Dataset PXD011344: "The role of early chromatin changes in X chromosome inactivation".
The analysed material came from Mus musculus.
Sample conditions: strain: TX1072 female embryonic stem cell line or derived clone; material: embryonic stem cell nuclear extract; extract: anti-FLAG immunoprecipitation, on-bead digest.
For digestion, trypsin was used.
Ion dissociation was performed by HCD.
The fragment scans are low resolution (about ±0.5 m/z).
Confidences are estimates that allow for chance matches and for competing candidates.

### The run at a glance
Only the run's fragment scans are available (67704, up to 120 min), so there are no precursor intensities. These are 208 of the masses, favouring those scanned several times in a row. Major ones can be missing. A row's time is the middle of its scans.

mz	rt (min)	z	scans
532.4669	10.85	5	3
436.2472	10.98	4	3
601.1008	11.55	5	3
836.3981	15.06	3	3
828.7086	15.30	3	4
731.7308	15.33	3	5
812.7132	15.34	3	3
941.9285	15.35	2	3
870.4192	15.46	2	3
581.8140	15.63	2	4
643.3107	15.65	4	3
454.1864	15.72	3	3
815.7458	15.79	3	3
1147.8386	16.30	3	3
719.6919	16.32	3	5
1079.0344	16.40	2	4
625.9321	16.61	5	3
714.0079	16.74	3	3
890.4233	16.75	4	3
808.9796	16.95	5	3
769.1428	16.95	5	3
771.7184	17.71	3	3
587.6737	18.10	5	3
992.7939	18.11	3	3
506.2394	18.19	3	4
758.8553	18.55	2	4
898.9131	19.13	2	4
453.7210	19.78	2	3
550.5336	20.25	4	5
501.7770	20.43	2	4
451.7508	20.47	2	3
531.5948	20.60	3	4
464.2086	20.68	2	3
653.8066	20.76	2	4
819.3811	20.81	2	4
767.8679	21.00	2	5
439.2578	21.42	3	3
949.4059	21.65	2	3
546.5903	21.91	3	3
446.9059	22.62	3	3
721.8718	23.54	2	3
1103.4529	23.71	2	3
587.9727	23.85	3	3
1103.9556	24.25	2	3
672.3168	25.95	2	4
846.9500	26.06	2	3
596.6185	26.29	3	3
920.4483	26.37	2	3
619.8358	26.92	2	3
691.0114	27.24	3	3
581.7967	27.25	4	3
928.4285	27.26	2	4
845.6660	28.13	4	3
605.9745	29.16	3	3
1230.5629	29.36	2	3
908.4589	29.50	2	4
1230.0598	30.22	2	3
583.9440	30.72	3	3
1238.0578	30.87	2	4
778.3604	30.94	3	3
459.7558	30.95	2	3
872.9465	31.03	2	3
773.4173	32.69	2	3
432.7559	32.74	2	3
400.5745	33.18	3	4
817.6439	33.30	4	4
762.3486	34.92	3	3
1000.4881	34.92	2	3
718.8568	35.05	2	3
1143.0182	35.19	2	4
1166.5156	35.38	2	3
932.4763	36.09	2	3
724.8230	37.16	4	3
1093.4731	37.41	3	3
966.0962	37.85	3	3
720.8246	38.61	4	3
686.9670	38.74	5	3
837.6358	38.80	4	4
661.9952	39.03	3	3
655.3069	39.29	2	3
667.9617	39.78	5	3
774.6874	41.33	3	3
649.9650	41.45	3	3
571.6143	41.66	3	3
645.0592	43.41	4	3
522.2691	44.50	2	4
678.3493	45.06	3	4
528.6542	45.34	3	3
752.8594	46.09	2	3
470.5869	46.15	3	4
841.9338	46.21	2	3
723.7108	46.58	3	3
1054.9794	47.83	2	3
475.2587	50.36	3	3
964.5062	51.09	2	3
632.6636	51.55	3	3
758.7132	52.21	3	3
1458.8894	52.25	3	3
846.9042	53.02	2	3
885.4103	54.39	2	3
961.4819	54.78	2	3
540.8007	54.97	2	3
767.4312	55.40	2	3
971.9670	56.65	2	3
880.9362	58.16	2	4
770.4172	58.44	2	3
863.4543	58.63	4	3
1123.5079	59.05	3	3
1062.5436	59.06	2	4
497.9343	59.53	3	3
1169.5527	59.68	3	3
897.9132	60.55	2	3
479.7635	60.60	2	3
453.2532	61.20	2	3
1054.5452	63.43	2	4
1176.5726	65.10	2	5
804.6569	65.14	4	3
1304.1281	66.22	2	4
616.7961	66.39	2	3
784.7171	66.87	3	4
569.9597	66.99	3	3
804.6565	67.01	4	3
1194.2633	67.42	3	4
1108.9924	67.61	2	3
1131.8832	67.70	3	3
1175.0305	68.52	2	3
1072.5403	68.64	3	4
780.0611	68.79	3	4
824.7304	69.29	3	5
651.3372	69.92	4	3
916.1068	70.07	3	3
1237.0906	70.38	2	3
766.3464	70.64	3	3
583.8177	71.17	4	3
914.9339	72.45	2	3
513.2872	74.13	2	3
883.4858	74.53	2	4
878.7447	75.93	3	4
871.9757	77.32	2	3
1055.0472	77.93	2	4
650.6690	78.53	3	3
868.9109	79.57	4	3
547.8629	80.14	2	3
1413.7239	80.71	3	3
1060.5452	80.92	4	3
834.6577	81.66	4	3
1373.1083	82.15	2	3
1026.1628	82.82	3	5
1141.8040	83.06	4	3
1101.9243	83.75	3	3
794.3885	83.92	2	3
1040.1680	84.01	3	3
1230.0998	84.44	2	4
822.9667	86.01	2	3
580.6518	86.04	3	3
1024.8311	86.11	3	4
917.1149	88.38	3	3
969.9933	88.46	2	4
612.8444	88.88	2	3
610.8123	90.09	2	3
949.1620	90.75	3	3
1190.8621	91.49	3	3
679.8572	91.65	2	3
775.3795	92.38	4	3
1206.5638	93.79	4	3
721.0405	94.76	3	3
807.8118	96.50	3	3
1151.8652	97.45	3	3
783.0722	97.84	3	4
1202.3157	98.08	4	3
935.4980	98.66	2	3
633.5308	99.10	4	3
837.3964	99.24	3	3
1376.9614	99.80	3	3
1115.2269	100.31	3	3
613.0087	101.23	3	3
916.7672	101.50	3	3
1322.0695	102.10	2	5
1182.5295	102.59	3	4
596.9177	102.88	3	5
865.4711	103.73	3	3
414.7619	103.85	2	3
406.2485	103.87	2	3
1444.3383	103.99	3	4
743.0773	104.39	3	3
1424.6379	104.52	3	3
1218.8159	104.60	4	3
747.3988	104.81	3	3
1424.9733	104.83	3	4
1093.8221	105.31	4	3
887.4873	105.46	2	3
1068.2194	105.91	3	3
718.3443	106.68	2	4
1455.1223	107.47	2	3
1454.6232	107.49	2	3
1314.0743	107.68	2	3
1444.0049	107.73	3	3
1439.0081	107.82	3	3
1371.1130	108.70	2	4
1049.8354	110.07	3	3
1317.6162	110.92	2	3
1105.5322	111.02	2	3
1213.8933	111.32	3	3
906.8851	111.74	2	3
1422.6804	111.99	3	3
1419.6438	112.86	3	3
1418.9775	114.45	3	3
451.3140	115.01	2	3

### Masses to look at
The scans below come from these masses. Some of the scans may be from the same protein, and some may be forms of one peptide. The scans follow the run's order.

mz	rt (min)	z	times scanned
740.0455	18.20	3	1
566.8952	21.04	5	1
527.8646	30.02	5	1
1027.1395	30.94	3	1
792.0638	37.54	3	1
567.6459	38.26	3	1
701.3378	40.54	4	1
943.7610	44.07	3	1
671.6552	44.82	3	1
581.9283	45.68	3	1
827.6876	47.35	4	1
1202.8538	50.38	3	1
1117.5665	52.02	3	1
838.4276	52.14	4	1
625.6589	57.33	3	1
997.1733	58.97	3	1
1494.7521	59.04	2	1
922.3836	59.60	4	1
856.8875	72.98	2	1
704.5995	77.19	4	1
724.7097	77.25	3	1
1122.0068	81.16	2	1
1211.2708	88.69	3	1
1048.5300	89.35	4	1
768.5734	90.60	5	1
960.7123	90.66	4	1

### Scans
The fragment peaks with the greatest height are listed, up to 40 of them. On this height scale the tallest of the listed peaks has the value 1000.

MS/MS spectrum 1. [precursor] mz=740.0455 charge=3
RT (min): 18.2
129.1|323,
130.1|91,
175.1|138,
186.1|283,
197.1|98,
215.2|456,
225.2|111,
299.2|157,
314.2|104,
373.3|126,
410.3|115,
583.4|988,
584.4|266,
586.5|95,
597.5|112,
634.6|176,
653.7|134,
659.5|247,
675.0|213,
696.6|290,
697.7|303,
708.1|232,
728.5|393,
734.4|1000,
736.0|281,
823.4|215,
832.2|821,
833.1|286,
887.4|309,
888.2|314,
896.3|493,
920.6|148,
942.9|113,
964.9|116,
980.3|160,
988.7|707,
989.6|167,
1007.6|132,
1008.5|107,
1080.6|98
Putative peptide: EIGQQGQENADKSHIPLPTR, high, 99%
Peak assignments: 175.1: y1, 373.3: y3, 583.4: y5, 696.6: y6, 920.6: y8, 675.0: y12^2, 832.2: y15^2, 896.3: y16^2, 988.7: y18^2, 659.5: y18^3, 225.2: b2-18, 410.3: b4-18, 215.2: a2, 734.4: parent-18^3, 584.4: y5 M+1

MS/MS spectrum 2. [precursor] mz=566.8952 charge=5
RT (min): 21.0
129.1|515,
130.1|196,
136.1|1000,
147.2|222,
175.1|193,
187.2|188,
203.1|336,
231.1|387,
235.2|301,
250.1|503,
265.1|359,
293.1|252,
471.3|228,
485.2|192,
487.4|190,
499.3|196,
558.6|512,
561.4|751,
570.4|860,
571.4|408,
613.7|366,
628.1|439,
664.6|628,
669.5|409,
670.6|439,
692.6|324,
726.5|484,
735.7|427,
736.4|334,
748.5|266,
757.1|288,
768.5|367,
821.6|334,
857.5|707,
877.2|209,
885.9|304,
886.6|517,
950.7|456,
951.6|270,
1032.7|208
Putative peptide: KTLQVVVYEEEEEDGTLKQHKEAK, fairly high, 90%
Peak assignments: 147.2: y1, 692.6: y12^2, 757.1: y13^2, 821.6: y14^2, 885.9: y15^2, 950.7: y16^2, 471.3: b4, 570.4: b5, 669.5: b6, 768.5: b7, 129.1: y1-18, 877.2: y15-18^2, 136.1: immonium Y, 571.4: b5 M+1

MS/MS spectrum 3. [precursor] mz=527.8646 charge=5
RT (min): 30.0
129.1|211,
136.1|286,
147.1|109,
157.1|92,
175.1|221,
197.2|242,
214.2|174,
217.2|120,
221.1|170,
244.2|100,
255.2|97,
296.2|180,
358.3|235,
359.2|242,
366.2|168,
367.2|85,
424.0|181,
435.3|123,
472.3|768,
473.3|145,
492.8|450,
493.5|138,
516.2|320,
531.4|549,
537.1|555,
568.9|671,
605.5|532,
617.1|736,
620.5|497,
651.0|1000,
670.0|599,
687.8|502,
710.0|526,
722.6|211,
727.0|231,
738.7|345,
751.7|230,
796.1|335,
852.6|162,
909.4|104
Putative peptide: QLAASSQDMIDHEHPESTRLTIR, high, 99%
Peak assignments: 175.1: y1, 424.0: y7^2, 537.1: y9^2, 605.5: y10^2, 670.0: y11^2, 738.7: y12^2, 492.8: y12^3, 796.1: y13^2, 531.4: y13^3, 852.6: y14^2, 568.9: y14^3, 651.0: y16^3, 722.6: y18^3, 751.7: y19^3, 296.2: b3-17, 366.2: b4-18, 214.2: a2, 157.1: y1-18 or b3^2

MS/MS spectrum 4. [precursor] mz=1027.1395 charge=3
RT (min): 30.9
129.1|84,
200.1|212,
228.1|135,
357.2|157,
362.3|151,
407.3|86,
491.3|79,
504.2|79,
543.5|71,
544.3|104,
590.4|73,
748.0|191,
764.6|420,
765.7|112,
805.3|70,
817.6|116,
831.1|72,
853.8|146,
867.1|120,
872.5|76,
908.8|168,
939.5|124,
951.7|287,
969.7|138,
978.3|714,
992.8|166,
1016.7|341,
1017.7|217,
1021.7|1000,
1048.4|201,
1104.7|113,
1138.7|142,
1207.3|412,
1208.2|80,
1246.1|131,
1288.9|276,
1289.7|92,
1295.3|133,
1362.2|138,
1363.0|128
Putative peptide: NLEFYHEDVRKSDVECENGPQVESQK, fairly high, 90%
Peak assignments: 362.3: y3, 491.3: y4, 590.4: y5, 872.5: y8, 1016.7: y18^2, 1138.7: y20^2, 1207.3: y21^2, 805.3: y21^3, 1288.9: y22^2, 1362.2: y23^2, 908.8: y23^3, 951.7: y24^3, 228.1: b2, 357.2: b3, 504.2: b4, 1048.4: b8, 817.6: b13^2, 867.1: b14^2, 1104.7: b18^2, 831.1: b21^3, 1295.3: b22^2, 129.1: y1-18, 200.1: a2

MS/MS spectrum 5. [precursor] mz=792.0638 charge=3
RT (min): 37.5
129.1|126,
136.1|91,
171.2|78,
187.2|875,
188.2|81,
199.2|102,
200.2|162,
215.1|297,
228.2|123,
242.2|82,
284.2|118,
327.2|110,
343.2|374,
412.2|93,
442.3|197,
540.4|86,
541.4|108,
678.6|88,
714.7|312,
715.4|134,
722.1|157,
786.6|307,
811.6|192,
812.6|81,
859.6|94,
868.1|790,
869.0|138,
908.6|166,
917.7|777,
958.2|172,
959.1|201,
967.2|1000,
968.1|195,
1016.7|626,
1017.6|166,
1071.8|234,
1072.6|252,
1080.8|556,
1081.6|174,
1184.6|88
Putative peptide: TLQVVVYEEEEEDGTLKQHK, high, 99%
Peak assignments: 284.2: y2, 412.2: y3, 540.4: y4, 327.2: y5^2, 811.6: y7, 1184.6: y10, 722.1: y12^2, 868.1: y14^2, 917.7: y15^2, 967.2: y16^2, 1016.7: y17^2, 1080.8: y18^2, 215.1: b2, 343.2: b3, 442.3: b4, 541.4: b5, 129.1: y1-18, 958.2: y16-18^2, 187.2: a2, 908.6: y8-18 or y15-18^2, 136.1: immonium Y, 812.6: y7 M+1

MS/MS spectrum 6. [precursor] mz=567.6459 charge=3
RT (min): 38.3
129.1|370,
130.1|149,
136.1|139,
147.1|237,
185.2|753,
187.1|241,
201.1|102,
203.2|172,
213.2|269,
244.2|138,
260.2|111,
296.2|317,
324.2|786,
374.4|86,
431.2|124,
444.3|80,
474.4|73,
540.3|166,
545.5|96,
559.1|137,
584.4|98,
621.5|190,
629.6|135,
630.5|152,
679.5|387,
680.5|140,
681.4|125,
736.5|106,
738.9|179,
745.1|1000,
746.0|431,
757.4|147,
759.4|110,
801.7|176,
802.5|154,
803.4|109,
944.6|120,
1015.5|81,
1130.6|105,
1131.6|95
Putative peptide: VIMVQDAGKQEELLK, high, 99%
Peak assignments: 147.1: y1, 260.2: y2, 187.1: y3^2, 759.4: y6, 444.3: y7^2, 944.6: y8, 1015.5: y9, 1130.6: y10, 679.5: y12^2, 745.1: y13^2, 801.7: y14^2, 213.2: b2, 757.4: b7, 129.1: y1-18, 185.2: a2, 1131.6: y10 M+1

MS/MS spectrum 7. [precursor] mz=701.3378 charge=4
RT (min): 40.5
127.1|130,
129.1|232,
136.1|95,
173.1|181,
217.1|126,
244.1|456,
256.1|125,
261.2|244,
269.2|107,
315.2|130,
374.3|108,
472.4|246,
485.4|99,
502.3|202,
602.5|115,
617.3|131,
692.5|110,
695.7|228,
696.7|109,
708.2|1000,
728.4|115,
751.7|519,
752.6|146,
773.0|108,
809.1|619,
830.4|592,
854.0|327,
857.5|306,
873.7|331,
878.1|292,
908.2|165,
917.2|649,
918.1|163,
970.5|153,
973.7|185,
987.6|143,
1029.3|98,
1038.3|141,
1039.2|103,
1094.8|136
Putative peptide: GDAAGDKLELSEDSPNSEQELDKIGGK, high, 99%
Peak assignments: 261.2: y3, 374.3: y4, 502.3: y5, 617.3: y6, 987.6: y9, 602.5: y11^2, 708.2: y13^2, 472.4: y13^3, 751.7: y14^2, 809.1: y15^2, 873.7: y16^2, 917.2: y17^2, 973.7: y18^2, 1038.3: y19^2, 692.5: y19^3, 1094.8: y20^2, 773.0: y21^3, 830.4: y23^3, 854.0: y24^3, 173.1: b2, 244.1: b3, 315.2: b4, 728.4: b8, 857.5: b9, 970.5: b10, 129.1: y1-18, 908.2: y17-18^2 or b18^2

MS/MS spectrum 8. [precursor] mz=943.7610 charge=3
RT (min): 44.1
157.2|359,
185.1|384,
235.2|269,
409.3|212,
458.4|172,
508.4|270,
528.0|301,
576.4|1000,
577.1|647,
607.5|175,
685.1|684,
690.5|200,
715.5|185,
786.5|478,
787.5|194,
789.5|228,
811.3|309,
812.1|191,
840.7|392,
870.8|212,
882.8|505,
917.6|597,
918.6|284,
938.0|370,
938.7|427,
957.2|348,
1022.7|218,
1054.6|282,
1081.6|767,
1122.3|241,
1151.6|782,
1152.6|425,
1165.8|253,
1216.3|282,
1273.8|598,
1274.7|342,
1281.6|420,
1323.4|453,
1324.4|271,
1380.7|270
Putative peptide: unassigned

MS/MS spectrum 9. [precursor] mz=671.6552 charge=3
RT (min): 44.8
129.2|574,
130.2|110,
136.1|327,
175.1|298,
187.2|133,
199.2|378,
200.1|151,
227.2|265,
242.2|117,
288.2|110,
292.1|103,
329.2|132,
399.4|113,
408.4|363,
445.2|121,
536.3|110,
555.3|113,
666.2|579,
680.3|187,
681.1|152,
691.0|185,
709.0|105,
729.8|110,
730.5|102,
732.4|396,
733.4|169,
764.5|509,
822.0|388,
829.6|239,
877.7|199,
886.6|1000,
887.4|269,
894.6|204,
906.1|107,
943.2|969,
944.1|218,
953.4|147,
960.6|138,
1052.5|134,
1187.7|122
Putative peptide: KLEDFMSTMDANGERIR, high, 99%
Peak assignments: 175.1: y1, 288.2: y2, 408.4: y7^2, 691.0: y12^2, 764.5: y13^2, 822.0: y14^2, 886.6: y15^2, 943.2: y16^2, 242.2: b2, 555.3: y4-18

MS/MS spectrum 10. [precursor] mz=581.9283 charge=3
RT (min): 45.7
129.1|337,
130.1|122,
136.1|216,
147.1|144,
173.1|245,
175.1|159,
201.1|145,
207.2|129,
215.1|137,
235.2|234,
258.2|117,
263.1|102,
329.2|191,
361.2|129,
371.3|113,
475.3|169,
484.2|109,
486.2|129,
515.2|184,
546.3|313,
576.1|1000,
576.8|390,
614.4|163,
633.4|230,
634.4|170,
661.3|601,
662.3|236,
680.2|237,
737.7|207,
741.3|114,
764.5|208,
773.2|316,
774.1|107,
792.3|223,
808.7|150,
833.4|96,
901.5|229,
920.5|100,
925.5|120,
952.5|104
Putative peptide: KLEDFMSTMDANGER, high, 99%
Peak assignments: 175.1: y1, 361.2: y3, 475.3: y4, 546.3: y5, 661.3: y6, 792.3: y7, 808.7: y14^2, 371.3: b3, 486.2: b4, 633.4: b5, 764.5: b6, 952.5: b8, 833.4: b7-18, 576.1: parent-18^3, 662.3: y6 M+1

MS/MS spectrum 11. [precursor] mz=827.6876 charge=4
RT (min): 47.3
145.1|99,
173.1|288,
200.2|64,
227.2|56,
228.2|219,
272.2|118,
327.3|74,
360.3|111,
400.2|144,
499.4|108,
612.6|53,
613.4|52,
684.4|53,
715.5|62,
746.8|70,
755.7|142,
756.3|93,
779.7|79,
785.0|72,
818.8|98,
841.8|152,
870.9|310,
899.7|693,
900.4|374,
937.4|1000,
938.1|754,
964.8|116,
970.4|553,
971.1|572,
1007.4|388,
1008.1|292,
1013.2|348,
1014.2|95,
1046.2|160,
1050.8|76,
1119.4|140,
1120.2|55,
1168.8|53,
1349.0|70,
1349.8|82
Putative peptide: TAVQVLSSGEVHDIVSQKGQDVQTVNIDGRK, fairly high, 90%
Peak assignments: 360.3: y3, 715.5: y13^2, 1050.8: y19^2, 1119.4: y20^2, 746.8: y20^3, 1168.8: y21^2, 841.8: y23^3, 870.9: y24^3, 1349.0: y25^2, 899.7: y25^3, 937.4: y26^3, 970.4: y27^3, 1013.2: y28^3, 1046.2: y29^3, 173.1: b2, 272.2: b3, 400.2: b4, 499.4: b5, 612.6: b6, 684.4: y6-18, 145.1: a2

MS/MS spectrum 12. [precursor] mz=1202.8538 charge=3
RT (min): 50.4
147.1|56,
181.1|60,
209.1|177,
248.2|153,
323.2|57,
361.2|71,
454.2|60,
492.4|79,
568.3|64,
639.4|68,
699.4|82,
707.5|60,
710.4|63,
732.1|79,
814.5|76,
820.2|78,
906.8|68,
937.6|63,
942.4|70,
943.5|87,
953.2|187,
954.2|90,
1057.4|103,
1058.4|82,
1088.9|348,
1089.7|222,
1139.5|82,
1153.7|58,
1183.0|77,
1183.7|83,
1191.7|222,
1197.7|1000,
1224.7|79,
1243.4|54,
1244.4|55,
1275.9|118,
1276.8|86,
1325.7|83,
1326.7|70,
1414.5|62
Putative peptide: HANMNMNEDGESTPSSPSEEHTATDNIAFMITK, high, 99%
Peak assignments: 147.1: y1, 248.2: y2, 361.2: y3, 492.4: y4, 639.4: y5, 710.4: y6, 937.6: y8, 1153.7: y10, 1224.7: y11, 1325.7: y12, 732.1: y13^2, 953.2: y17^2, 1088.9: y20^2, 1139.5: y21^2, 1275.9: y24^2, 209.1: b2, 323.2: b3, 454.2: b4, 568.3: b5, 699.4: b6, 942.4: b8, 1057.4: b9, 1243.4: b11, 1191.7: b22^2, 1414.5: b13-17, 1183.7: b22-17^2, 1058.4: b9 M+1

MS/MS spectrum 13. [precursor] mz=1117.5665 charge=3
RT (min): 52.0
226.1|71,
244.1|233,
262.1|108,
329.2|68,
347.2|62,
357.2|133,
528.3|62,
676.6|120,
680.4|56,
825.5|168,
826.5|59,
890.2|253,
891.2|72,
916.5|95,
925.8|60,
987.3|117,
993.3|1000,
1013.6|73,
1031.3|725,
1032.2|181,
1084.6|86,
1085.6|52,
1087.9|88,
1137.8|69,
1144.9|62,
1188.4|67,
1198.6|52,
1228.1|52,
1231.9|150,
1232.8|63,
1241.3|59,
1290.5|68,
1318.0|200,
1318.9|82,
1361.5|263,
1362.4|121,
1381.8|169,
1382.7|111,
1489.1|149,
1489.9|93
Putative peptide: SSSLPSASGDSSNLPNAPATKPSIASTPLSPQAGR, fairly high, 90%
Peak assignments: 528.3: y5, 825.5: y8, 1013.6: y10, 1084.6: y11, 1381.8: y14, 890.2: y18^2, 1031.3: y21^2, 1087.9: y22^2, 1144.9: y23^2, 1188.4: y24^2, 1231.9: y25^2, 1318.0: y27^2, 1361.5: y28^2, 1489.1: y31^2, 993.3: y31^3, 262.1: b3, 1290.5: b14, 916.5: y19-18^2, 244.1: b3-18, 357.2: b4-18, 347.2: a4, 1085.6: y11 M+1, 1382.7: y14 M+1

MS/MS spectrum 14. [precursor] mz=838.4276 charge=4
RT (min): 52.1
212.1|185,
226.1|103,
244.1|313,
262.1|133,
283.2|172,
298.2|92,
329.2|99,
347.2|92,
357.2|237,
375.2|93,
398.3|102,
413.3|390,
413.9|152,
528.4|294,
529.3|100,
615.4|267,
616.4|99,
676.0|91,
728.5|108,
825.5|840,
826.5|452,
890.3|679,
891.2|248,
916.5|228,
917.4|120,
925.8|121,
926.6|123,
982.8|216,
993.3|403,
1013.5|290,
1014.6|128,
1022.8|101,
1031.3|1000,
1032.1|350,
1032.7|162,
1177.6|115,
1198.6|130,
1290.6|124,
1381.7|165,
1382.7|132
Same neutral mass as scan 13, in a different charge state and at about the same time. Shared peaks include that scan's b14, y5, y8, y10, y14, y18^2, y21^2 and y31^3.
Putative peptide: SSSLPSASGDSSNLPNAPATKPSIASTPLSPQAGR, fairly high, 90%
Peak assignments: 528.4: y5, 615.4: y6, 728.5: y7, 825.5: y8, 926.6: y9, 1013.5: y10, 1381.7: y14, 890.3: y18^2, 925.8: y19^2, 982.8: y20^2, 1031.3: y21^2, 993.3: y31^3, 262.1: b3, 375.2: b4, 1177.6: b13, 1290.6: b14, 244.1: b3-18, 357.2: b4-18, 347.2: a4, 413.3: y4-18 or y8^2, 529.3: y5 M+1, 616.4: y6 M+1, 826.5: y8 M+1, 1014.6: y10 M+1, 1382.7: y14 M+1

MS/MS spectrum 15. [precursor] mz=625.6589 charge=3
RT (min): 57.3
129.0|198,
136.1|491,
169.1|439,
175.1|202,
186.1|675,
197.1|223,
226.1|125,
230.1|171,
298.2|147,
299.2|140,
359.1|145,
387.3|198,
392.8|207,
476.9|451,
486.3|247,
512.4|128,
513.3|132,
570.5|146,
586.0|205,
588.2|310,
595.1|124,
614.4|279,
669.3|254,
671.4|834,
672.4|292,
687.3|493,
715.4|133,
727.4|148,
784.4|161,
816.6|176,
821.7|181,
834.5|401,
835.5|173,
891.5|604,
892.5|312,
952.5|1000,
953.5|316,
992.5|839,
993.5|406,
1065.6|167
Putative peptide: TQDQDVPVTGYGQVVLR, high, 99%
Peak assignments: 175.1: y1, 387.3: y3, 486.3: y4, 614.4: y5, 671.4: y6, 834.5: y7, 891.5: y8, 992.5: y9, 595.1: y11^2, 230.1: b2, 588.2: b5, 687.3: b6, 784.4: b7, 392.8: b7^2, 586.0: y11-18^2, 669.3: b6-18, 512.4: b10-18^2, 136.1: immonium Y, 672.4: y6 M+1, 835.5: y7 M+1, 892.5: y8 M+1, 993.5: y9 M+1

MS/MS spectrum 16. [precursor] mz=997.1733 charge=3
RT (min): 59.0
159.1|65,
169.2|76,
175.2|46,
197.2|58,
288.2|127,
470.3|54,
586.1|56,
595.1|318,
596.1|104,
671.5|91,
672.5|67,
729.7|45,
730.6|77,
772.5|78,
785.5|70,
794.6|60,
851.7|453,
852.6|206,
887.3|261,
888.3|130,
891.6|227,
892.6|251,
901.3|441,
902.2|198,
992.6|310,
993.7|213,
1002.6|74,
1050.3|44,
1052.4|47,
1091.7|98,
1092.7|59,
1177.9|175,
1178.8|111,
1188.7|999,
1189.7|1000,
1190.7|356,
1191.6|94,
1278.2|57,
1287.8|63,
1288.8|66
Putative peptide: SAEFSIHDVKTQDQDVPVTGYGQVVLR isolated at M+1, very low, 35%; SAEFSIHDVKTQDQ(+0.98)DVPVTGYGQVVLR, very low, 30%; SAEFSIHDVKTQ(+0.98)DQDVPVTGYGQVVLR, very low, 20%
Peak assignments under the best match: 175.2: y1, 671.5: y6, 891.6: y8, 992.6: y9, 1091.7: y10, 1188.7: y11, 595.1: y11^2, 1287.8: y12, 1177.9: y21^2, 159.1: b2, 772.5: b7, 851.7: b15^2, 288.2: b3 or y2, 887.3: b8 or y16^2, 993.7: y9 M+1, 1092.7: y10 M+1

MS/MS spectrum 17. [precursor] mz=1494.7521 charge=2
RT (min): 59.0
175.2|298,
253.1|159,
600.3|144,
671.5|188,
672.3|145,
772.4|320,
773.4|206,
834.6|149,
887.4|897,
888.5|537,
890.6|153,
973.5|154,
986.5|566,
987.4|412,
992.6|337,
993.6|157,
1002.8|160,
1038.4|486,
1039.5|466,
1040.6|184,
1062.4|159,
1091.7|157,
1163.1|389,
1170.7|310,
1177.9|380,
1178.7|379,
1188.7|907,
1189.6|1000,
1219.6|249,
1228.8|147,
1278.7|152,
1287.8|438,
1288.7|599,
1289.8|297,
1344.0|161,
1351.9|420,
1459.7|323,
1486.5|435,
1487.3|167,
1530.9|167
Against scan 15, this peptide measures about 1113.53 Da heavier. Recurring here: scan 15's y1, y6, y7 and y9.
Putative peptide: SAEFSIHDVKTQDQDVPVTGYGQVVLR, high, 99%
Peak assignments: 175.2: y1, 671.5: y6, 834.6: y7, 992.6: y9, 1091.7: y10, 1188.7: y11, 1287.8: y12, 1530.9: y14, 1177.9: y21^2, 772.4: b7, 887.4: b8, 986.5: b9, 1170.7: y11-18, 773.4: b7 M+1, 888.5: b8 M+1, 987.4: b9 M+1, 993.6: y9 M+1

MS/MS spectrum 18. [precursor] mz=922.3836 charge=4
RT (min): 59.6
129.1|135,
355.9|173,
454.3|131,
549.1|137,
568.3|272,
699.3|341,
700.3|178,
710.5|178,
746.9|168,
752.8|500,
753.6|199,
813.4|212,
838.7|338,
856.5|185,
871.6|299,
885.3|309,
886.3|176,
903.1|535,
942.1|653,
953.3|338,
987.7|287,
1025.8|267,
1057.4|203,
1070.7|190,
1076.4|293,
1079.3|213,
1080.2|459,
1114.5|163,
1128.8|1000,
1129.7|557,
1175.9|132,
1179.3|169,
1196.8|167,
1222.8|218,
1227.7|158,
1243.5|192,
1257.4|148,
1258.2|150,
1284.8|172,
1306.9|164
Against scan 12, the neutral mass is about 79.97 Da heavier. Shared peaks include scan 12's b4, b5, b6, b9, b11, y6 and y17^2. Moved by the same mass, divided by the ion's charge: scan 12's y20^2 to 1128.8, y21^2 to 1179.3.
Putative peptide: HANMNMNEDGESTPSS(+79.97)PSEEHTATDNIAFMITK, low, 60%; HANMNMNEDGESTPSSPSEEHTATDNIAFMIT(+79.97)K, very low, 5%; HANMNMNEDGESTPSSPS(+79.97)EEHTATDNIAFMITK, very low, 5%; HANMNMNEDGESTPSSPSEEHTAT(+79.97)DNIAFMITK, very low, 5%
Peak assignments under the best match: 710.5: y6, 355.9: y6^2, 953.3: y17^2, 1080.2: y19^2, 1128.8: y20^2, 752.8: y20^3, 1179.3: y21^2, 1222.8: y22^2, 454.3: b4, 568.3: b5, 699.3: b6, 813.4: b7, 1057.4: b9, 1114.5: b10, 1243.5: b11, 129.1: y1-18, 987.7: y18-98^2, 700.3: b6 M+1

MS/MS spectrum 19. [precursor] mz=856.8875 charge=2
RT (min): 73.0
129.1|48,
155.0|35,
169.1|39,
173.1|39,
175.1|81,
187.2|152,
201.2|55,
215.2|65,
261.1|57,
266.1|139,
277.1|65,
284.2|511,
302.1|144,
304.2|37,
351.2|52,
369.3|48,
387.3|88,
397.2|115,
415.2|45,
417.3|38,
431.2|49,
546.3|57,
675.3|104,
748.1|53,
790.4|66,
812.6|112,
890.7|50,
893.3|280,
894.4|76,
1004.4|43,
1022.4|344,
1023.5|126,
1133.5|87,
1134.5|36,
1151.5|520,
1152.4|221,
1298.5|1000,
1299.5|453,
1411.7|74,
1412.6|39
Putative peptide: LSTIFEECDEELER, high, 99%
Peak assignments: 175.1: y1, 304.2: y2, 417.3: y3, 546.3: y4, 675.3: y5, 790.4: y6, 893.3: y7, 1022.4: y8, 1151.5: y9, 1298.5: y10, 1411.7: y11, 201.2: b2, 302.1: b3, 415.2: b4, 1004.4: y8-18, 1133.5: y9-18, 284.2: b3-18, 397.2: b4-18, 173.1: a2, 387.3: a4, 894.4: y7 M+1, 1023.5: y8 M+1, 1152.4: y9 M+1, 1299.5: y10 M+1, 1412.6: y11 M+1

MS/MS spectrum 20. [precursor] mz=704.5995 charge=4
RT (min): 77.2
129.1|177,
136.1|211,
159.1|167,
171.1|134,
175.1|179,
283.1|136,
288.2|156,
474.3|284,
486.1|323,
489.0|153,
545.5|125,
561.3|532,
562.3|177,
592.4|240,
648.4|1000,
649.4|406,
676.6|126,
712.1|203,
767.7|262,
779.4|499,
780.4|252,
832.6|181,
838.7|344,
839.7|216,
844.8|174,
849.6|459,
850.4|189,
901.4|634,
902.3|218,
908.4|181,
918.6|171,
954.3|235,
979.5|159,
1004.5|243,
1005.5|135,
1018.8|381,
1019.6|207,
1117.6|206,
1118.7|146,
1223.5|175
Putative peptide: LGLQDGKEYLFQAKDEAEMSSWLR isolated at M+1, fairly high, 90%
Peak assignments: 175.1: y1, 288.2: y2, 474.3: y3, 561.3: y4, 648.4: y5, 779.4: y6, 908.4: y7, 979.5: y8, 1223.5: y10, 676.6: y11^2, 712.1: y12^2, 849.6: y14^2, 901.4: y23^3, 171.1: b2, 1004.5: b9, 1117.6: b10, 918.6: b16^2, 954.3: b17^2, 1018.8: b18^2, 844.8: y21^3 or b15-18^2, 136.1: immonium Y, 159.1: immonium W, 562.3: y4 M+1, 649.4: y5 M+1, 780.4: y6 M+1, 1005.5: b9 M+1, 1118.7: b10 M+1

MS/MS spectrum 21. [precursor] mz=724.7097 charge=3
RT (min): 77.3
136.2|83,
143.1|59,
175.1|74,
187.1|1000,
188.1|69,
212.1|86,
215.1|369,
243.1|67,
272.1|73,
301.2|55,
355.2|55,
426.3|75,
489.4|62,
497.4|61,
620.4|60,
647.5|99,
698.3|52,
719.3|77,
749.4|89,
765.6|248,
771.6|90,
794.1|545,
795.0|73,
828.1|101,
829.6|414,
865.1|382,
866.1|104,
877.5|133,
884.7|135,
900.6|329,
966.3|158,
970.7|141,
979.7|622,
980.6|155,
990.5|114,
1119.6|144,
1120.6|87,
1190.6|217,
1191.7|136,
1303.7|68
Putative peptide: TLGTAAAGPELAELQEMWKR, high, 99%
Peak assignments: 175.1: y1, 489.4: y3, 620.4: y4, 749.4: y5, 877.5: y6, 990.5: y7, 1119.6: y8, 1190.6: y9, 1303.7: y10, 765.6: y12^2, 794.1: y13^2, 829.6: y14^2, 865.1: y15^2, 900.6: y16^2, 979.7: y18^2, 215.1: b2, 272.1: b3, 970.7: y18-18^2, 355.2: b4-18, 497.4: b6-18, 187.1: a2, 1120.6: y8 M+1, 1191.7: y9 M+1

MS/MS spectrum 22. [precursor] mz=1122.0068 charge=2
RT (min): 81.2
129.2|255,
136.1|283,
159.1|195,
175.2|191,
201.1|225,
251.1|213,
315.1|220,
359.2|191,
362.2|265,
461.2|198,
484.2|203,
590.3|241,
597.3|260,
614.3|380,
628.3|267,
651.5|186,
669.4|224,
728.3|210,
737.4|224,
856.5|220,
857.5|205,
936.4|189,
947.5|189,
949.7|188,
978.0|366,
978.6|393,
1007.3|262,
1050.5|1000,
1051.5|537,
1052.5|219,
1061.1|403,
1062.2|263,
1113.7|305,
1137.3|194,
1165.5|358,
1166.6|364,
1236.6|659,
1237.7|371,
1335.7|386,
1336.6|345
Putative peptide: ADAENLMYVADPESFEVNTK, fairly high, 90%
Peak assignments: 362.2: y3, 461.2: y4, 590.3: y5, 737.4: y6, 1050.5: y9, 1165.5: y10, 1236.6: y11, 1335.7: y12, 614.3: b6, 1007.3: b9, 129.2: y1-18, 936.4: y8-17, 484.2: b5-17, 597.3: b6-17, 728.3: b7-17, 159.1: a2, 359.2: a4, 136.1: immonium Y, 1051.5: y9 M+1, 1237.7: y11 M+1, 1336.6: y12 M+1

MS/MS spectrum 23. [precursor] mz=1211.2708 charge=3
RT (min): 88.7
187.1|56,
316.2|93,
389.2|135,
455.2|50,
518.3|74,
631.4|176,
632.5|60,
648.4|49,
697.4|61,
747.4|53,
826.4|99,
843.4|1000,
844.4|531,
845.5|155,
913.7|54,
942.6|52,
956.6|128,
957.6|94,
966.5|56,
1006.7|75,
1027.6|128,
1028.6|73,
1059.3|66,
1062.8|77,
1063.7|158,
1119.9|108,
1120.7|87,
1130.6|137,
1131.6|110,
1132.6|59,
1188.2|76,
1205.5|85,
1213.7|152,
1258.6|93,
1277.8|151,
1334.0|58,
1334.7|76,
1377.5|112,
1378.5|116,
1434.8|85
Putative peptide: VSFSSSGLNSLEGEINKGPNVSGLQCAIPDLENQK, fairly high, 90%
Peak assignments: 389.2: y3, 518.3: y4, 631.4: y5, 843.4: y7, 956.6: y8, 1027.6: y9, 1130.6: y10, 1258.6: y11, 913.7: y17^2, 1119.9: y21^2, 1334.0: y25^2, 1377.5: y26^2, 187.1: b2, 966.5: b10, 1059.3: b21^2, 826.4: y7-17, 747.4: b8-18, 316.2: b3-18 or y5^2, 1205.5: parent-18^3, 632.5: y5 M+1, 844.4: y7 M+1, 957.6: y8 M+1, 1028.6: y9 M+1, 1131.6: y10 M+1

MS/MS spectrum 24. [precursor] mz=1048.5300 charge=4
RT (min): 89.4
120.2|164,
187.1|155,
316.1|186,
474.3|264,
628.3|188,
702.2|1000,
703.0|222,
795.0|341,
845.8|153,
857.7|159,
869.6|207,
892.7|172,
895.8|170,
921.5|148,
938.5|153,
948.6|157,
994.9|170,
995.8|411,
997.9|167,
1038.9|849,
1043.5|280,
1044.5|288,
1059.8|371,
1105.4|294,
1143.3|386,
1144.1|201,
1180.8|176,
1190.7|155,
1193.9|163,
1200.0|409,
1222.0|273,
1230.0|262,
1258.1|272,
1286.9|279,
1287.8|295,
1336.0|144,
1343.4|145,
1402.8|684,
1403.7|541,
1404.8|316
Against scan 23, the neutral mass is about 559.30 Da heavier. Recurring here: scan 23's b2. Moved by the same mass: that scan's y3 to 948.6 (y8 here), y5 to 1190.7 (y10 here), y7 to 1402.8 (y12 here).
Putative peptide: VSFSSSGLNSLEGEINKGPNVSGLQCAIPDLENQKLNFGK, fairly high, 90%
Peak assignments: 948.6: y8, 1190.7: y10, 1402.8: y12, 702.2: y12^2, 845.8: y15^2, 1222.0: y23^2, 857.7: y24^3, 895.8: y25^3, 1143.3: y32^3, 1180.8: y33^3, 1200.0: y34^3, 1258.1: y36^3, 1286.9: y37^3, 1336.0: y38^3, 187.1: b2, 1287.8: y11-18, 316.1: b3-18, 938.5: a10, 120.2: immonium F, 1403.7: y12 M+1

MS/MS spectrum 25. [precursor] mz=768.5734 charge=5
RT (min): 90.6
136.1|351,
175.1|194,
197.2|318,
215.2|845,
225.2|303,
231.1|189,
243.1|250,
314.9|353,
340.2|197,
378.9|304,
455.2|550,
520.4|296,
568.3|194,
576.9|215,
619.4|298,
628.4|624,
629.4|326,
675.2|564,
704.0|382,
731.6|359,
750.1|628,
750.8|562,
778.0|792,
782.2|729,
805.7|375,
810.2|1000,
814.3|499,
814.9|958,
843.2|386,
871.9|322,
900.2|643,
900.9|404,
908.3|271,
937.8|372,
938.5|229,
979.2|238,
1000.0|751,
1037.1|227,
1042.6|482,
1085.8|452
Putative peptide: ELDDLEQWIQEREVVAASHELGQDYEHVTMLR, high, 99%
Peak assignments: 175.1: y1, 520.4: y4, 619.4: y5, 378.9: y6^2, 731.6: y12^2, 908.3: y15^2, 979.2: y17^2, 814.3: y21^3, 900.2: y23^3, 937.8: y24^3, 243.1: b2, 225.2: b2-18, 340.2: b3-18, 455.2: b4-18, 568.3: b5-18, 215.2: a2, 843.2: b7 or b13^2, 136.1: immonium Y

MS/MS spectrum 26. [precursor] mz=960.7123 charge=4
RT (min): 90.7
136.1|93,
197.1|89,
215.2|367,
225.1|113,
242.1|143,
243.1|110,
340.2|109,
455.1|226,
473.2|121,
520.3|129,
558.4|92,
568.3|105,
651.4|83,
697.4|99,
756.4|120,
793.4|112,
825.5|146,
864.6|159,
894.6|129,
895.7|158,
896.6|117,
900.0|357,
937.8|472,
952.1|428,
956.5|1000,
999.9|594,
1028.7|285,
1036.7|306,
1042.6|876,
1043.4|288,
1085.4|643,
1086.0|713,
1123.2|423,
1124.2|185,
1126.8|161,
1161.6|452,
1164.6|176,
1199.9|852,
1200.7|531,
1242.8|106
Putative peptide: ELDDLEQWIQEREVVAASHELGQDYEHVTMLR isolated at M+1, low, 50%; ELDDLEQWIQ(+0.98)EREVVAASHELGQDYEHVTMLR, very low, 10%; ELDDLEQWIQEREVVAASHELGQ(+0.98)DYEHVTMLR, very low, 10%; ELDDLEQWIQER(+0.98)EVVAASHELGQDYEHVTMLR, very low, 5%
Peak assignments under the best match: 520.3: y4, 756.4: y6, 864.6: y14^2, 900.0: y23^3, 937.8: y24^3, 999.9: y25^3, 1042.6: y26^3, 1085.4: y27^3, 1123.2: y28^3, 1161.6: y29^3, 1199.9: y30^3, 473.2: b4, 225.1: b2-18, 340.2: b3-18, 455.1: b4-18, 568.3: b5-18, 697.4: b6-18, 215.2: a2, 558.4: a5, 1028.7: y18^2 or b26^3, 136.1: immonium Y

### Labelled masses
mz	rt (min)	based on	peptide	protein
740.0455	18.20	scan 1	EIGQQGQENADKSHIPLPTR	Skt
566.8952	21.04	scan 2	KTLQVVVYEEEEEDGTLKQHKEAK	Skt
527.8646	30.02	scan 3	QLAASSQDMIDHEHPESTRLTIR	Sptbn2
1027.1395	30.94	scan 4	NLEFYHEDVRKSDVECENGPQVESQK	Skt
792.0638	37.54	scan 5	TLQVVVYEEEEEDGTLKQHK	Skt
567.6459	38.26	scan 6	VIMVQDAGKQEELLK	Ect2
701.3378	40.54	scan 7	GDAAGDKLELSEDSPNSEQELDKIGGK	Skt
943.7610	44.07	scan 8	unknown	-
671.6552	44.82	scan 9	KLEDFMSTMDANGERIR	Sptbn2
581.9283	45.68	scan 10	KLEDFMSTMDANGER	Sptbn2
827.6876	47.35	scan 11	TAVQVLSSGEVHDIVSQKGQDVQTVNIDGRK	Skt
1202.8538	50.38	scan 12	HANMNMNEDGESTPSSPSEEHTATDNIAFMITK	Skt
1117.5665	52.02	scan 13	SSSLPSASGDSSNLPNAPATKPSIASTPLSPQAGR	Skt
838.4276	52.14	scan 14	SSSLPSASGDSSNLPNAPATKPSIASTPLSPQAGR	Skt
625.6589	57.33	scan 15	TQDQDVPVTGYGQVVLR	Skt
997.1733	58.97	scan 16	SAEFSIHDVKTQDQDVPVTGYGQVVLR isolated at M+1 (modification uncertain)	Skt
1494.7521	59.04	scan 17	SAEFSIHDVKTQDQDVPVTGYGQVVLR	Skt
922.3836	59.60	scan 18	HANMNMNEDGESTPSS(+79.97)PSEEHTATDNIAFMITK (uncertain)	Skt, if the peptide is right
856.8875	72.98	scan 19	LSTIFEECDEELER	Skt
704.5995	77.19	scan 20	LGLQDGKEYLFQAKDEAEMSSWLR isolated at M+1	Sptbn2
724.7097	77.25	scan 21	TLGTAAAGPELAELQEMWKR	Sptbn2
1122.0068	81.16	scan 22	ADAENLMYVADPESFEVNTK	Ect2
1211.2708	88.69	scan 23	VSFSSSGLNSLEGEINKGPNVSGLQCAIPDLENQK	Skt
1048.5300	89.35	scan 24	VSFSSSGLNSLEGEINKGPNVSGLQCAIPDLENQKLNFGK	Skt
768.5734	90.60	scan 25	ELDDLEQWIQEREVVAASHELGQDYEHVTMLR	Sptbn2
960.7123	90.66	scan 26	ELDDLEQWIQEREVVAASHELGQDYEHVTMLR isolated at M+1 (uncertain)	Sptbn2, if the peptide is right

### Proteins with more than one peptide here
- Scans 1, 2, 4, 5, 7, 11, 12, 13, 14, 15, 16, 17, 19, 23 and 24: 13 peptides of Sickle tail protein (Skt, A2AQ25). These scans cover residues 1022-1048, 1181-1206, 1268-1307, 1310-1356, 1362-1425, 1465-1478, 1600-1623 and 1814-1848 of its 1946 residues. Scan 18 may belong here too.
- Scans 3, 9, 10, 20, 21 and 25: 6 peptides of Spectrin beta chain (Sptbn2, Q68FG2). These scans cover residues 1213-1229, 1553-1572, 1646-1668, 1702-1733 and 2298-2321 of its 2388 residues. Scan 26 may belong here too.
- Scans 6 and 22: 2 peptides of Protein ECT2 (Ect2, Q07139). These scans cover residues 53-67 and 798-817 of its 913 residues.